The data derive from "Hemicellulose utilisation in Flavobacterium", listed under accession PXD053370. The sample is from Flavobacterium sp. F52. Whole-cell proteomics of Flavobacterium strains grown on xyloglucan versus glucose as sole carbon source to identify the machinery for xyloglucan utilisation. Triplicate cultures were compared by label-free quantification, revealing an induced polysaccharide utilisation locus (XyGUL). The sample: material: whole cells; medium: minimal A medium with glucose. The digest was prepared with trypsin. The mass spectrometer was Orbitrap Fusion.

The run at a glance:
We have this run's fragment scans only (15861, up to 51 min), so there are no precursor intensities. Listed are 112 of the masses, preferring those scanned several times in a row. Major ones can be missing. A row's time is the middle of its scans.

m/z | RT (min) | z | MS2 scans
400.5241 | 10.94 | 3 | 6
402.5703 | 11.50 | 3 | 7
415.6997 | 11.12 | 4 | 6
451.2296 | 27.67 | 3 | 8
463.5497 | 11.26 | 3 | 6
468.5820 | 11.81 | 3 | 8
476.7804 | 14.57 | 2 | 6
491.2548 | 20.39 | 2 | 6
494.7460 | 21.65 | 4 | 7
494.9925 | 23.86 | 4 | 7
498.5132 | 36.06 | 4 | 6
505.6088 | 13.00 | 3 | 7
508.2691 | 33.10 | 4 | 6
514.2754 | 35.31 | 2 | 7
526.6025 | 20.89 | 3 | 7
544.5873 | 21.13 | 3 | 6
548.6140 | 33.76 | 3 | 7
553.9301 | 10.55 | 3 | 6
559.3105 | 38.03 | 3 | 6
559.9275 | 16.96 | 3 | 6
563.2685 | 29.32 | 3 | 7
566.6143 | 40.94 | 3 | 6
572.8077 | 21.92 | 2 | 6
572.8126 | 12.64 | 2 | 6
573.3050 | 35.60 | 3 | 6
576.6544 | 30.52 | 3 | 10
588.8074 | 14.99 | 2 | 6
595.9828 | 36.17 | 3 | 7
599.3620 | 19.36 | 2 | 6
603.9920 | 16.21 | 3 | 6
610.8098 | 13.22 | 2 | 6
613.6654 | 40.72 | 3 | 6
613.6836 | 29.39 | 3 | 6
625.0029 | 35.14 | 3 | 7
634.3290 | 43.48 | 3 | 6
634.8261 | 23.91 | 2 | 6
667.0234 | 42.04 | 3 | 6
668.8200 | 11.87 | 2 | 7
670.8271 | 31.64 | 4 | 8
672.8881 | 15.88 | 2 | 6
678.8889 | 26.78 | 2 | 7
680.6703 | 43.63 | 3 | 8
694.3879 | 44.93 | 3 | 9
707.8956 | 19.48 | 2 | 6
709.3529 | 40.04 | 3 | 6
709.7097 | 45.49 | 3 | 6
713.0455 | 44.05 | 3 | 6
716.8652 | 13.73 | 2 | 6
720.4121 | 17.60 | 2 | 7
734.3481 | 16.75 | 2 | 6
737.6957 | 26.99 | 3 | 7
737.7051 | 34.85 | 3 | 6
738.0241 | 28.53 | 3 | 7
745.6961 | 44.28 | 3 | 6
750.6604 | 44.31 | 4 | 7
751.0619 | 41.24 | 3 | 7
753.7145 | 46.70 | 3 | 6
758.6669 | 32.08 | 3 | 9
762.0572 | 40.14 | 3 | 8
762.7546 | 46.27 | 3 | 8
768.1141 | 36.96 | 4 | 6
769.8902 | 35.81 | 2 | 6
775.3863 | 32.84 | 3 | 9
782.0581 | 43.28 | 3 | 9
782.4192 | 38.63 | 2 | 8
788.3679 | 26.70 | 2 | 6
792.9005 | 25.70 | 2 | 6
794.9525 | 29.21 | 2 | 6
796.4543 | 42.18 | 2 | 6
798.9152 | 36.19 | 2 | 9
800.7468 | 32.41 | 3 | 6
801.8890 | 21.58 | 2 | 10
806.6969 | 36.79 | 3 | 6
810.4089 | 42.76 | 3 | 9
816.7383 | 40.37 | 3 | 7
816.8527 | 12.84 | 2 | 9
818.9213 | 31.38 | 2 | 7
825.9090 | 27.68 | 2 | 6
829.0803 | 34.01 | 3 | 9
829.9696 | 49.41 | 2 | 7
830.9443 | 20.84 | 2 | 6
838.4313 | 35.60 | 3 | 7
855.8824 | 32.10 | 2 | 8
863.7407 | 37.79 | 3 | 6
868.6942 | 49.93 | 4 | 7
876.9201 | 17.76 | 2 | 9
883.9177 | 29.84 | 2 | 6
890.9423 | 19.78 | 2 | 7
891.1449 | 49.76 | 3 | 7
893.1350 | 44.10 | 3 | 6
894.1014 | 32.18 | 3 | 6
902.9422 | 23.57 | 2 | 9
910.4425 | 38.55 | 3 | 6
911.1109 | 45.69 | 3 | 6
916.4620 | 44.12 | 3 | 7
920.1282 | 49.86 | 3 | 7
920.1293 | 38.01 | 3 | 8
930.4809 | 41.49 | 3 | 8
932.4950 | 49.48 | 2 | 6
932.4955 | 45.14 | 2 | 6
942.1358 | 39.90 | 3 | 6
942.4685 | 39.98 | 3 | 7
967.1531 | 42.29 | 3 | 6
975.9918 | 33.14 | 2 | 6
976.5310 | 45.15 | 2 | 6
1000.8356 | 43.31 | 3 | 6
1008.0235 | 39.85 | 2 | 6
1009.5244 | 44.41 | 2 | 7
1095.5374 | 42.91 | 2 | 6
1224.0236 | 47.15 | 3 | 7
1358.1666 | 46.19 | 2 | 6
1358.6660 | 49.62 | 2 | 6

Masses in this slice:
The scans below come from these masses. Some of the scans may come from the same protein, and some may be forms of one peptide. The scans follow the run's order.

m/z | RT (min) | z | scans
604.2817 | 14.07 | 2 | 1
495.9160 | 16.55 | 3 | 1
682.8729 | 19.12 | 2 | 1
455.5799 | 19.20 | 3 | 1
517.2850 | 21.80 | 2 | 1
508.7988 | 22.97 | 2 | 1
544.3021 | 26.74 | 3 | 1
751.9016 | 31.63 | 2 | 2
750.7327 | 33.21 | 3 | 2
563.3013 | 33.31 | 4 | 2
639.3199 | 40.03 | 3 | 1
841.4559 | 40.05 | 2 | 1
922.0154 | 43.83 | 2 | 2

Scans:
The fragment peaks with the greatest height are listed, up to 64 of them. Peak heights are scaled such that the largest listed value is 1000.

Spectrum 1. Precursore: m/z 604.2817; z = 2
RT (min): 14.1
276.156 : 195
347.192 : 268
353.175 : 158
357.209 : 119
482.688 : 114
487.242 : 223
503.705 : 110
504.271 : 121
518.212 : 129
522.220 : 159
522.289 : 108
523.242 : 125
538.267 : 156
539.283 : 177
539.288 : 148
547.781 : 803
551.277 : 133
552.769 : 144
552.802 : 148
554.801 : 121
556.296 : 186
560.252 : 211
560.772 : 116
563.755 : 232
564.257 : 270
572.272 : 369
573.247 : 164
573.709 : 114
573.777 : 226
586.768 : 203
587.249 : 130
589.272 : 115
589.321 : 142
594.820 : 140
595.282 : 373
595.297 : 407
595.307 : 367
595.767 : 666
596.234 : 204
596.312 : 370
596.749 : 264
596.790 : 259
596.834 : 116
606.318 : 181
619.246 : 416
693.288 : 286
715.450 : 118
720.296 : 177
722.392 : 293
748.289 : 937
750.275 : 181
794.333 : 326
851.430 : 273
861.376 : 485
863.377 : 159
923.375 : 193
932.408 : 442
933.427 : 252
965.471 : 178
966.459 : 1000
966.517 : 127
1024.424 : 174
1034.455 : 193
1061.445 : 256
Ranked matches:
* SERMDEIAEK [99%]
Source protein: GTP pyrophosphokinase (relA, A0AAC9CXN3, Flavobacterium anhuiense)
Matched peaks: 276.156 y2, 347.192 y3, 589.321 y5, 560.772 y9(2+), 619.246 b5, 748.289 b6, 861.376 b7, 932.408 b8, 1061.445 b9, 487.242 y8-H2O(2+), 522.220 b9-H2O(2+), 720.296 a6, 595.282 p-H2O(2+), 595.767 p-NH3(2+)

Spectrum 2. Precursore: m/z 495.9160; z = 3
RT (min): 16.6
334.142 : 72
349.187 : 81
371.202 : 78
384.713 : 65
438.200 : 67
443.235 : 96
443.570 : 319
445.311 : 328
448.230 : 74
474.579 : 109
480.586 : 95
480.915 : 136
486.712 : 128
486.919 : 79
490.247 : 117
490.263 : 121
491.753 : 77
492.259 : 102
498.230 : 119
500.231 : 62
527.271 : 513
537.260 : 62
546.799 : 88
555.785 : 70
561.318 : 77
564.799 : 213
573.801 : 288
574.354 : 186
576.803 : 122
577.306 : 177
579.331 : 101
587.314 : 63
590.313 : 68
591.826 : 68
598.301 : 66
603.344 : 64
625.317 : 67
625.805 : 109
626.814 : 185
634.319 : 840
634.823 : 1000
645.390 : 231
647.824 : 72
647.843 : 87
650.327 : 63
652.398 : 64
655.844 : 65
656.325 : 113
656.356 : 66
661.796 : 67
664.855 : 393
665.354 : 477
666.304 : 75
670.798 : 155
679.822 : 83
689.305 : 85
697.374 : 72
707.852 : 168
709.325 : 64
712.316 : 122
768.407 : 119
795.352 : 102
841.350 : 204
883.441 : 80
Ranked matches:
* AFDVAVDAHKEQR [99%]
Source protein: GTP pyrophosphokinase (relA, A0AAC9CXN3, Flavobacterium anhuiense)
Matched peaks: 697.374 y5, 349.187 y5(2+), 768.407 y6, 384.713 y6(2+), 883.441 y7, 491.753 y8(2+), 527.271 y9(2+), 576.803 y10(2+), 634.319 y11(2+), 707.852 y12(2+), 334.142 b3, 656.325 b12(2+), 625.317 y11-H2O(2+), 625.805 y11-NH3(2+), 490.247 p-NH3(3+), 634.823 y11(2+) isotope

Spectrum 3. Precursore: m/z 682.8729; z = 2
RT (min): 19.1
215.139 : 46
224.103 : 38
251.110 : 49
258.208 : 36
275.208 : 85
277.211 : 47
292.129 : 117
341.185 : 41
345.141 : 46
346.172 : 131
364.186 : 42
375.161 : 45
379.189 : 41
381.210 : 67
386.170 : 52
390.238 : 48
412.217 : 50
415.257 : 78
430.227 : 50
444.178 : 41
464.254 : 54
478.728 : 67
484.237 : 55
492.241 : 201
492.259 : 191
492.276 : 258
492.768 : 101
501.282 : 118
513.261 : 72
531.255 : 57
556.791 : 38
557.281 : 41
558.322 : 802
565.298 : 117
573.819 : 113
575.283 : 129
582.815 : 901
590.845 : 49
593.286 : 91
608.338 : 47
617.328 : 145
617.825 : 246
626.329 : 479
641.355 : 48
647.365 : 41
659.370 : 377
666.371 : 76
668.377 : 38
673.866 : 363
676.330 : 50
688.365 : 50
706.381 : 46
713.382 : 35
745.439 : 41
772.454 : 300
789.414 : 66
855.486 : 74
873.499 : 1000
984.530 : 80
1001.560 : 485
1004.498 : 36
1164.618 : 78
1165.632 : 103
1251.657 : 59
Ranked matches:
* ISYQTLTPADKK [99%]
Source protein: GTP pyrophosphokinase (relA, A0AAC9CXN3, Flavobacterium anhuiense)
Matched peaks: 275.208 y2, 390.238 y3, 558.322 y5, 659.370 y6, 772.454 y7, 873.499 y8, 1001.560 y9, 501.282 y9(2+), 1164.618 y10, 582.815 y10(2+), 1251.657 y11, 626.329 y11(2+), 364.186 b3, 492.241 b4, 593.286 b5, 706.381 b6, 641.355 y6-H2O, 855.486 y8-H2O, 984.530 y9-NH3, 492.276 y9-H2O(2+), 492.768 y9-NH3(2+), 573.819 y10-H2O(2+), 617.328 y11-H2O(2+), 617.825 y11-NH3(2+), 346.172 b3-H2O, 575.283 b5-H2O, 688.365 b6-H2O, 789.414 b7-H2O, 565.298 a5, 673.866 p-H2O(2+), 215.139 TL internal, 292.129 YQ internal, 412.217 PADK internal

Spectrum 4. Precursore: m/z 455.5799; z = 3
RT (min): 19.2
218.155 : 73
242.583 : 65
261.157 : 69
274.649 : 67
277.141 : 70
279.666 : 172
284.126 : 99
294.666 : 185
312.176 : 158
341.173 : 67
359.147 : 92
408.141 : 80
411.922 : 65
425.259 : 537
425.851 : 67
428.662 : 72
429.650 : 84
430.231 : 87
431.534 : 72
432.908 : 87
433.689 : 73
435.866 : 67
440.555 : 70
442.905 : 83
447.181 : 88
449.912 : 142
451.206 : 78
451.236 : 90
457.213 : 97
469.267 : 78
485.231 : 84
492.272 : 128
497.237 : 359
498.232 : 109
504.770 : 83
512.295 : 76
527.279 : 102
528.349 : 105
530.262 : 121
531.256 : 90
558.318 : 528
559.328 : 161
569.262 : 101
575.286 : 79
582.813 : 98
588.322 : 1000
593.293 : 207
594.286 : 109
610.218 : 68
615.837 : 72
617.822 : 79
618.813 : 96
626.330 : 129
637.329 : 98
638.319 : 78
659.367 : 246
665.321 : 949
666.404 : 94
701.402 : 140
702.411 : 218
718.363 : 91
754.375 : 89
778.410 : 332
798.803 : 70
The same neutral mass as scan 3, in a different charge state and at about the same time. The peaks in common include that scan's b5, y5, y6, y10(2+) and y11(2+).
Ranked matches:
* ISYQTLTPADKK [90%]
Source protein: GTP pyrophosphokinase (relA, A0AAC9CXN3, Flavobacterium anhuiense)
Matched peaks: 558.318 y5, 279.666 y5(2+), 659.367 y6, 582.813 y10(2+), 626.330 y11(2+), 593.293 b5, 492.272 y9-H2O(2+), 617.822 y11-NH3(2+), 575.286 b5-H2O, 449.912 p-NH3(3+)

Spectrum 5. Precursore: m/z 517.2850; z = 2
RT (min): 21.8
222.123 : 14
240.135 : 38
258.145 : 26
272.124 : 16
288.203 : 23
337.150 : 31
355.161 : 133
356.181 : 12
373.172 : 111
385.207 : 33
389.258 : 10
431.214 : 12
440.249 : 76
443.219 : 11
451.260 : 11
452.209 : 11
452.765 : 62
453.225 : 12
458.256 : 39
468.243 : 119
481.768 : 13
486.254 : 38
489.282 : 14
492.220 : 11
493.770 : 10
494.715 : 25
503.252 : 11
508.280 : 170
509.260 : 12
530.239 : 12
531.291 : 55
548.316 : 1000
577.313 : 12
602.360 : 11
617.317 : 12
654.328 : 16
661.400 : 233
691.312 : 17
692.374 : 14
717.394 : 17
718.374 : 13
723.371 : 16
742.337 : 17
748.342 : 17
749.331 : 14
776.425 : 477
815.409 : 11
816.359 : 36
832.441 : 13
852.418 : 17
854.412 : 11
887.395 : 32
Ranked matches:
* EKDIPYLR [99%]
Matched peaks: 288.203 y2, 451.260 y3, 548.316 y4, 661.400 y5, 776.425 y6, 452.765 y7(2+), 258.145 b2, 373.172 b3, 486.254 b4, 531.291 y4-NH3, 240.135 b2-H2O, 355.161 b3-H2O, 468.243 b4-H2O, 458.256 a4, 508.280 p-H2O(2+)

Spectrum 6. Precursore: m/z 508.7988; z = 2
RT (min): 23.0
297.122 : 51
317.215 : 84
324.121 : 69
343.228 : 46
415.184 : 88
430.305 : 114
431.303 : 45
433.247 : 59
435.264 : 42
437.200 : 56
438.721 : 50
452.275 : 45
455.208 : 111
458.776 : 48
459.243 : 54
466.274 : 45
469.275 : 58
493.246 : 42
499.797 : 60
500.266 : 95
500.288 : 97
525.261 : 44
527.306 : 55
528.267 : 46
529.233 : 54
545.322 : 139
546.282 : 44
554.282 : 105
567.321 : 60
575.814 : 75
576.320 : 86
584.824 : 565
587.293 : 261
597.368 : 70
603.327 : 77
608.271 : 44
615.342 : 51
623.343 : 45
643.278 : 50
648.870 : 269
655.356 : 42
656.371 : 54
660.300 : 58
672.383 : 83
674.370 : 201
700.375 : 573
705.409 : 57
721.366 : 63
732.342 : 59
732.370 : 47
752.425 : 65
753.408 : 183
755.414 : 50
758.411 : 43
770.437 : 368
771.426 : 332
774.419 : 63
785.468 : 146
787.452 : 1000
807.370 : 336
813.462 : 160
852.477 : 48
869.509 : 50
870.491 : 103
Ranked matches:
* TKLEDLGLK [99%]
Source protein: GTP pyrophosphokinase (relA, A0AAC9CXN3, Flavobacterium anhuiense)
Matched peaks: 317.215 y3, 430.305 y4, 545.322 y5, 674.370 y6, 787.452 y7, 343.228 b3, 587.293 b5, 700.375 b6, 870.491 b8, 527.306 y5-H2O, 656.371 y6-H2O, 770.437 y7-NH3, 852.477 b8-H2O, 672.383 a6, 499.797 p-H2O(2+), 500.288 p-NH3(2+)

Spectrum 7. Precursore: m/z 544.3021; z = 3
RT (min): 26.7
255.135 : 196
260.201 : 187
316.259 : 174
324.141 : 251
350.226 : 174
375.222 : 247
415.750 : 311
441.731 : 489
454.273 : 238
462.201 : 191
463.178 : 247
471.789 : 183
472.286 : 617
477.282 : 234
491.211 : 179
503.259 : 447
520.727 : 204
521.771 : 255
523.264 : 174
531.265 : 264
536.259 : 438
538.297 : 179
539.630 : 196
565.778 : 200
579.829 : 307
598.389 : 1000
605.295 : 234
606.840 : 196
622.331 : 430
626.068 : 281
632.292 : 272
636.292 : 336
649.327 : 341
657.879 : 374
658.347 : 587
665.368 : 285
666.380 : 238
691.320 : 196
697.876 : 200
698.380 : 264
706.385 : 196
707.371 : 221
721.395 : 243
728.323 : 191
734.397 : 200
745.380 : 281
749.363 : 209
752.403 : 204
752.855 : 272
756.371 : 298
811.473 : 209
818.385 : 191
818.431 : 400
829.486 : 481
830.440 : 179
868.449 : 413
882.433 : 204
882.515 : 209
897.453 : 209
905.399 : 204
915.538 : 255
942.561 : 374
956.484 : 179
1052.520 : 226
Ranked matches:
* KSGEAYIFHPIAVAK [98%]
Source protein: GTP pyrophosphokinase (relA, A0AAC9CXN3, Flavobacterium anhuiense)
Matched peaks: 598.389 y6, 882.515 y8, 579.829 y10(2+), 636.292 b6, 749.363 b7, 565.778 b10(2+), 622.331 b11(2+), 707.371 b13(2+), 606.840 y11-NH3(2+), 649.327 b12-NH3(2+), 698.380 b13-H2O(2+), 538.297 p-H2O(3+)

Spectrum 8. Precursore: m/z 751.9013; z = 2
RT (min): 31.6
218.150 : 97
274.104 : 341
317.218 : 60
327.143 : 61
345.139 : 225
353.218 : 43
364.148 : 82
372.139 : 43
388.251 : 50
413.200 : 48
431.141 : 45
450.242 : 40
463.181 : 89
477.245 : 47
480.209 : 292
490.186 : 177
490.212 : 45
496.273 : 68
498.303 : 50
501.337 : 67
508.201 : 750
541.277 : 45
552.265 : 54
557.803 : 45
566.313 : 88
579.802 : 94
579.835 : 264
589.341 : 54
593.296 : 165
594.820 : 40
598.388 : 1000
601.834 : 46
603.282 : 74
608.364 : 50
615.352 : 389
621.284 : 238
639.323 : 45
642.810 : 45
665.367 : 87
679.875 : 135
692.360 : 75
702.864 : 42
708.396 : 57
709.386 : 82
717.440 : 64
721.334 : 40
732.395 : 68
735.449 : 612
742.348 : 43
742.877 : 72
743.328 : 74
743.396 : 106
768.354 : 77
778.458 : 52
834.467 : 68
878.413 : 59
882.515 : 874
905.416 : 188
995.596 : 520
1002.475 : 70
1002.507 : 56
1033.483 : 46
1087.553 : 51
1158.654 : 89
Compared with scan 7, the neutral mass is about 128.10 Da lighter. Recurring here: scan 7's y6, y8 and y10(2+). Moved by the same mass: scan 7's b6 to 508.201 (b5 here).
Ranked matches:
* SGEAYIFHPIAVAK [99%]
Source protein: GTP pyrophosphokinase (relA, A0AAC9CXN3, Flavobacterium anhuiense)
Matched peaks: 218.150 y2, 317.218 y3, 388.251 y4, 501.337 y5, 598.388 y6, 735.449 y7, 882.515 y8, 995.596 y9, 498.303 y9(2+), 1158.654 y10, 579.835 y10(2+), 615.352 y11(2+), 679.875 y12(2+), 274.104 b3, 345.139 b4, 508.201 b5, 621.284 b6, 768.354 b7, 905.416 b8, 1002.475 b9, 490.186 b5-H2O, 603.282 b6-H2O, 480.209 a5, 743.396 p-NH3(2+), 364.148 EAY internal

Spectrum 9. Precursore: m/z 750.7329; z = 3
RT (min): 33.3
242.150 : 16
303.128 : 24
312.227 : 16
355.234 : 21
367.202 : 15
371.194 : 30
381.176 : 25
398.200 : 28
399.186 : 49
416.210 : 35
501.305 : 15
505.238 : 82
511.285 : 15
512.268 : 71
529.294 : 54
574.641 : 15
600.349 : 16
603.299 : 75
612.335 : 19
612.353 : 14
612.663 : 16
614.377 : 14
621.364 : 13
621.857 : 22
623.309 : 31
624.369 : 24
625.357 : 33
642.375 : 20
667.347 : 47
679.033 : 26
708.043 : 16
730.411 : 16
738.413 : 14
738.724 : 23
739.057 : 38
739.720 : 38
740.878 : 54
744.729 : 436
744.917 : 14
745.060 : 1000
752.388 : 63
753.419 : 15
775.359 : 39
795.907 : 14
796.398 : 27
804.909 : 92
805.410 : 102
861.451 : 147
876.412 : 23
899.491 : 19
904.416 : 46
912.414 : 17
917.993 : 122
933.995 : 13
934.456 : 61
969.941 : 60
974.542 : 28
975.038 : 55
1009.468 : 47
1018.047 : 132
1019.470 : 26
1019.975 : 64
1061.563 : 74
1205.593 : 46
Ranked matches:
* QSSIIIQFKPVPHSSFSYGK [99%]
Source protein: Glucose-6-phosphate 1-dehydrogenase (zwf, A0A444VZI0, Flavobacterium anhuiense)
Matched peaks: 775.359 y7, 912.414 y8, 1009.468 y9, 505.238 y9(2+), 1205.593 y11, 603.299 y11(2+), 667.347 y12(2+), 740.878 y13(2+), 804.909 y14(2+), 861.451 y15(2+), 917.993 y16(2+), 974.542 y17(2+), 1018.047 y18(2+), 679.033 y18(3+), 1061.563 y19(2+), 708.043 y19(3+), 303.128 b3, 416.210 b4, 529.294 b5, 642.375 b6, 621.364 b11(2+), 738.413 b13(2+), 795.907 y14-H2O(2+), 796.398 y14-NH3(2+), 398.200 b4-H2O, 399.186 b4-NH3, 511.285 b5-H2O, 512.268 b5-NH3, 624.369 b6-H2O, 625.357 b6-NH3, 753.419 b7-NH3, 899.491 b8-H2O, 612.353 b11-H2O(2+), 933.995 b17-NH3(2+), 744.729 p-H2O(3+), 745.060 p-NH3(3+), 242.150 IQ internal, 355.234 IIQ internal, 805.410 y14(2+) isotope, 975.038 y17(2+) isotope

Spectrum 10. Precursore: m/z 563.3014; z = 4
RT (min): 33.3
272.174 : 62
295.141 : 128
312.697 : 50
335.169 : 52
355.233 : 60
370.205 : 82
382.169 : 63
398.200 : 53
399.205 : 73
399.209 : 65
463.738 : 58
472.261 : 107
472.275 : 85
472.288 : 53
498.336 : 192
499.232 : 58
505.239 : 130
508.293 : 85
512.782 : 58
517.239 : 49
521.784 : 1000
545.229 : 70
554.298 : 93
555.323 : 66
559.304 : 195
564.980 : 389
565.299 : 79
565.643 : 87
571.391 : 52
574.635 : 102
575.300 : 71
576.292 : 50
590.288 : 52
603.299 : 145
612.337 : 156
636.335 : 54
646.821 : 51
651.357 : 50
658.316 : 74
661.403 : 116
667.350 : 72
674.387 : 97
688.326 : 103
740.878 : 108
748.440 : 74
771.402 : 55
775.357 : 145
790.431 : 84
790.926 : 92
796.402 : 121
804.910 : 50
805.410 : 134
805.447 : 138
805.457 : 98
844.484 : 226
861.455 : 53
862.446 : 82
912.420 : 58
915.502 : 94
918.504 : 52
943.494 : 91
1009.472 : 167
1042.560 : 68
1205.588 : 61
Same neutral mass as scan 9, in a different charge state and at about the same time. The peaks in common include scan 9's y9, y9(2+), y11, y11(2+), y12(2+), y13(2+), y14(2+) and y15(2+).
Ranked matches:
* QSSIIIQFKPVPHSSFSYGK [99%]
Source protein: Glucose-6-phosphate 1-dehydrogenase (zwf, A0A444VZI0, Flavobacterium anhuiense)
Matched peaks: 688.326 y6, 775.357 y7, 912.420 y8, 1009.472 y9, 505.239 y9(2+), 1205.588 y11, 603.299 y11(2+), 667.350 y12(2+), 740.878 y13(2+), 804.910 y14(2+), 861.455 y15(2+), 574.635 y15(3+), 612.337 y16(3+), 796.402 y14-NH3(2+), 398.200 b4-H2O, 355.233 IIQ internal, 472.288 FKPV internal

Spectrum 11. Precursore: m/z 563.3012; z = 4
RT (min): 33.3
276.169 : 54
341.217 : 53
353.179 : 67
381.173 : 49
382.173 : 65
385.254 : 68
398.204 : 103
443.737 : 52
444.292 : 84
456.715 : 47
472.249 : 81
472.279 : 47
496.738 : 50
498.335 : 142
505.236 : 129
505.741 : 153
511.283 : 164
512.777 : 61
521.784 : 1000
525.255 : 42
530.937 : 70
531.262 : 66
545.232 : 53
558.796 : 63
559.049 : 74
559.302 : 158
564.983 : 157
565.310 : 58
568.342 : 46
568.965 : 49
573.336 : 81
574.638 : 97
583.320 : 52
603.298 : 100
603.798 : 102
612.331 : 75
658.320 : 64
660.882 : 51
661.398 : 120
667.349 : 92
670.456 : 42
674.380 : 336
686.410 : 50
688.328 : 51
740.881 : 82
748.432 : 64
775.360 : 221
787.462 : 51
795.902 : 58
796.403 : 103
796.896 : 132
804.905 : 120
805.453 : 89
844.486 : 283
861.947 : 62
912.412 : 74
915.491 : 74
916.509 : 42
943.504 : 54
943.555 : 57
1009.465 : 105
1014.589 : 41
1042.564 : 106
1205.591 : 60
Same precursor as scan 10 and at about the same time. Shared peaks include scan 10's y9(2+), y11, y11(2+), y12(2+), y13(2+), y14(2+), y15(3+) and y16(3+).
Ranked matches:
* QSSIIIQFKPVPHSSFSYGK [99%]
Source protein: Glucose-6-phosphate 1-dehydrogenase (zwf, A0A444VZI0, Flavobacterium anhuiense)
Matched peaks: 688.328 y6, 775.360 y7, 912.412 y8, 456.715 y8(2+), 1009.465 y9, 505.236 y9(2+), 1205.591 y11, 603.298 y11(2+), 667.349 y12(2+), 740.881 y13(2+), 804.905 y14(2+), 574.638 y15(3+), 612.331 y16(3+), 795.902 y14-H2O(2+), 796.403 y14-NH3(2+), 398.204 b4-H2O, 511.283 b5-H2O, 660.882 b12-H2O(2+), 558.796 p-H2O(4+), 559.049 p-NH3(4+), 505.741 y9(2+) isotope, 559.302 p-NH3(4+) isotope, 603.798 y11(2+) isotope

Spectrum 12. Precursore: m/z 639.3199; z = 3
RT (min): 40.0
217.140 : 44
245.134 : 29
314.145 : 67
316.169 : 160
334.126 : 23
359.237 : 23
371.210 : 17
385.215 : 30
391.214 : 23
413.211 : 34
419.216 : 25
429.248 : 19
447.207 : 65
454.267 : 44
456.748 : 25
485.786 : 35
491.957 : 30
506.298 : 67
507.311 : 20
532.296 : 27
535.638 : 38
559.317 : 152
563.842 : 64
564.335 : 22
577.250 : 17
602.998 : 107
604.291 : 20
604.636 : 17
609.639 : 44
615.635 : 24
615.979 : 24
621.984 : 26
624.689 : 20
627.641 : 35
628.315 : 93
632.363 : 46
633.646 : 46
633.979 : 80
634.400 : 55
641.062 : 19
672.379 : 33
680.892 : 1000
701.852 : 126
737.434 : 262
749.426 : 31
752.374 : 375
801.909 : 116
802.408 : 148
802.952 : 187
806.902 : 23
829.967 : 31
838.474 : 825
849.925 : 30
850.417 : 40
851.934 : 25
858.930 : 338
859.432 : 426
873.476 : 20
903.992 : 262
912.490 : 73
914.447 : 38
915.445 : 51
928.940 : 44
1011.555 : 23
Ranked matches:
* AQNVTFDEVYDKFALR [99%]
Source protein: GTP pyrophosphokinase (relA, A0AAC9CXN3, Flavobacterium anhuiense)
Matched peaks: 359.237 y3, 634.400 y5, 749.426 y6, 912.490 y7, 456.748 y7(2+), 1011.555 y8, 628.315 y10(2+), 701.852 y11(2+), 752.374 y12(2+), 801.909 y13(2+), 858.930 y14(2+), 314.145 b3, 413.211 b4, 849.925 y14-H2O(2+), 850.417 y14-NH3(2+), 914.447 y15-NH3(2+), 385.215 a4, 633.646 p-NH3(3+), 633.979 p-NH3(3+) isotope, 802.408 y13(2+) isotope, 859.432 y14(2+) isotope

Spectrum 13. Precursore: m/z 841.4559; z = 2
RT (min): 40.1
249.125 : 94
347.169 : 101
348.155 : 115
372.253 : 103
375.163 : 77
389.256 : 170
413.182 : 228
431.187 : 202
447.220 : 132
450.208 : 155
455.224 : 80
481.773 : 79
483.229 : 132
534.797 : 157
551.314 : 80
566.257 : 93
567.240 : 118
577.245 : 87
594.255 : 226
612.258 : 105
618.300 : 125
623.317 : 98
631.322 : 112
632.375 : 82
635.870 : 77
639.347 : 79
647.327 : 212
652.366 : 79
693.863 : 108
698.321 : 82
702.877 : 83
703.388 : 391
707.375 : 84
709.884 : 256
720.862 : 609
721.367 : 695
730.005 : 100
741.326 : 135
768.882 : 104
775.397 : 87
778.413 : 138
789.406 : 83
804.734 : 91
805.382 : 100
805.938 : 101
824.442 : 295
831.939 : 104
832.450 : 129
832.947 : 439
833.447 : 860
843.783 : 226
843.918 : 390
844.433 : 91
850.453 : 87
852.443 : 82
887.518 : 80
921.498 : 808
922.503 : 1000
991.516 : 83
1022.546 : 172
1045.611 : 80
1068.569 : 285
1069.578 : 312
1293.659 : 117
Ranked matches:
* KLFPAFQNLYLDGR [90%]
Source protein: Glucose-6-phosphate 1-dehydrogenase (zwf, A0A444VZI0, Flavobacterium anhuiense)
Matched peaks: 347.169 y3, 623.317 y5, 850.453 y7, 1293.659 y11, 647.327 y11(2+), 720.862 y12(2+), 389.256 b3, 832.450 p-H2O(2+), 832.947 p-NH3(2+), 721.367 y12(2+) isotope, 833.447 p-NH3(2+) isotope

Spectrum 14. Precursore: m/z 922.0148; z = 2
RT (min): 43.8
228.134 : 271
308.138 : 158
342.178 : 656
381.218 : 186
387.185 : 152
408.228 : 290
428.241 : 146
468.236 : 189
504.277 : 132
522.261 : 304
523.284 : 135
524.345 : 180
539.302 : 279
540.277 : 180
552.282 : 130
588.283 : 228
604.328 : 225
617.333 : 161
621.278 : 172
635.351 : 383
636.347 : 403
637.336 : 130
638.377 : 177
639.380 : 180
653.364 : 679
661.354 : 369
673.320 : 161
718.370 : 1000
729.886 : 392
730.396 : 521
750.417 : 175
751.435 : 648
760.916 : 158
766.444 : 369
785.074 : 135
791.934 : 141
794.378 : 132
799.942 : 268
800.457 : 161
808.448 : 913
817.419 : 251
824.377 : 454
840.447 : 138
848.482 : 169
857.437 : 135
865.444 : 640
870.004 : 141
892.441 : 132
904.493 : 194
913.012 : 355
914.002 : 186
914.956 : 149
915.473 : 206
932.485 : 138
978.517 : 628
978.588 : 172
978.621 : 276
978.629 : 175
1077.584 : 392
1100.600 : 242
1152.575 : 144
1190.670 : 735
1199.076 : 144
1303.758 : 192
Ranked matches:
* NINPTIIVIFGGTGDLAK [99%]
Source protein: a variant or close relative of Glucose-6-phosphate 1-dehydrogenase (zwf, A0A444VZI0, Flavobacterium anhuiense)
Matched peaks: 604.328 y6, 661.354 y7, 718.370 y8, 865.444 y9, 978.517 y10, 1077.584 y11, 539.302 y11(2+), 1190.670 y12, 1303.758 y13, 751.435 y15(2+), 808.448 y16(2+), 228.134 b2, 342.178 b3, 540.277 b5, 653.364 b6, 766.444 b7, 978.588 b9, 799.942 y16-NH3(2+), 522.261 b5-H2O, 635.351 b6-H2O, 636.347 b6-NH3, 848.482 b8-NH3, 913.012 p-H2O(2+), 387.185 TGDL internal, 524.345 PTIIV internal

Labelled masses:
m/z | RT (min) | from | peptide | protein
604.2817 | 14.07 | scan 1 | SERMDEIAEK | relA
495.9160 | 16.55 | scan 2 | AFDVAVDAHKEQR | relA
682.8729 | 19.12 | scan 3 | ISYQTLTPADKK | relA
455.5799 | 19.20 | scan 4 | ISYQTLTPADKK | relA
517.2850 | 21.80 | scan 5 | EKDIPYLR | -
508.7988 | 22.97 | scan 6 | TKLEDLGLK | relA
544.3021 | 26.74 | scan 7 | KSGEAYIFHPIAVAK | relA
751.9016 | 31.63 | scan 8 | SGEAYIFHPIAVAK | relA
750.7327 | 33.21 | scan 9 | QSSIIIQFKPVPHSSFSYGK | zwf
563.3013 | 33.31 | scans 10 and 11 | QSSIIIQFKPVPHSSFSYGK | zwf
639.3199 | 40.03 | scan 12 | AQNVTFDEVYDKFALR | relA
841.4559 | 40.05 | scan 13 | KLFPAFQNLYLDGR | zwf
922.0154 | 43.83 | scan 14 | NINPTIIVIFGGTGDLAK | a variant or close relative of zwf

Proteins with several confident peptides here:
- Scans 1, 2, 3, 4, 6, 7, 8 and 12: 7 peptides of GTP pyrophosphokinase (relA, A0AAC9CXN3, Flavobacterium anhuiense). These scans cover residues 23-34, 39-51, 53-67, 194-202, 263-278 and 343-352 of its 739 residues.
- Scans 9, 10, 11, 13 and 14: 3 peptides of Glucose-6-phosphate 1-dehydrogenase (zwf, A0A444VZI0, Flavobacterium anhuiense) or of its close relatives.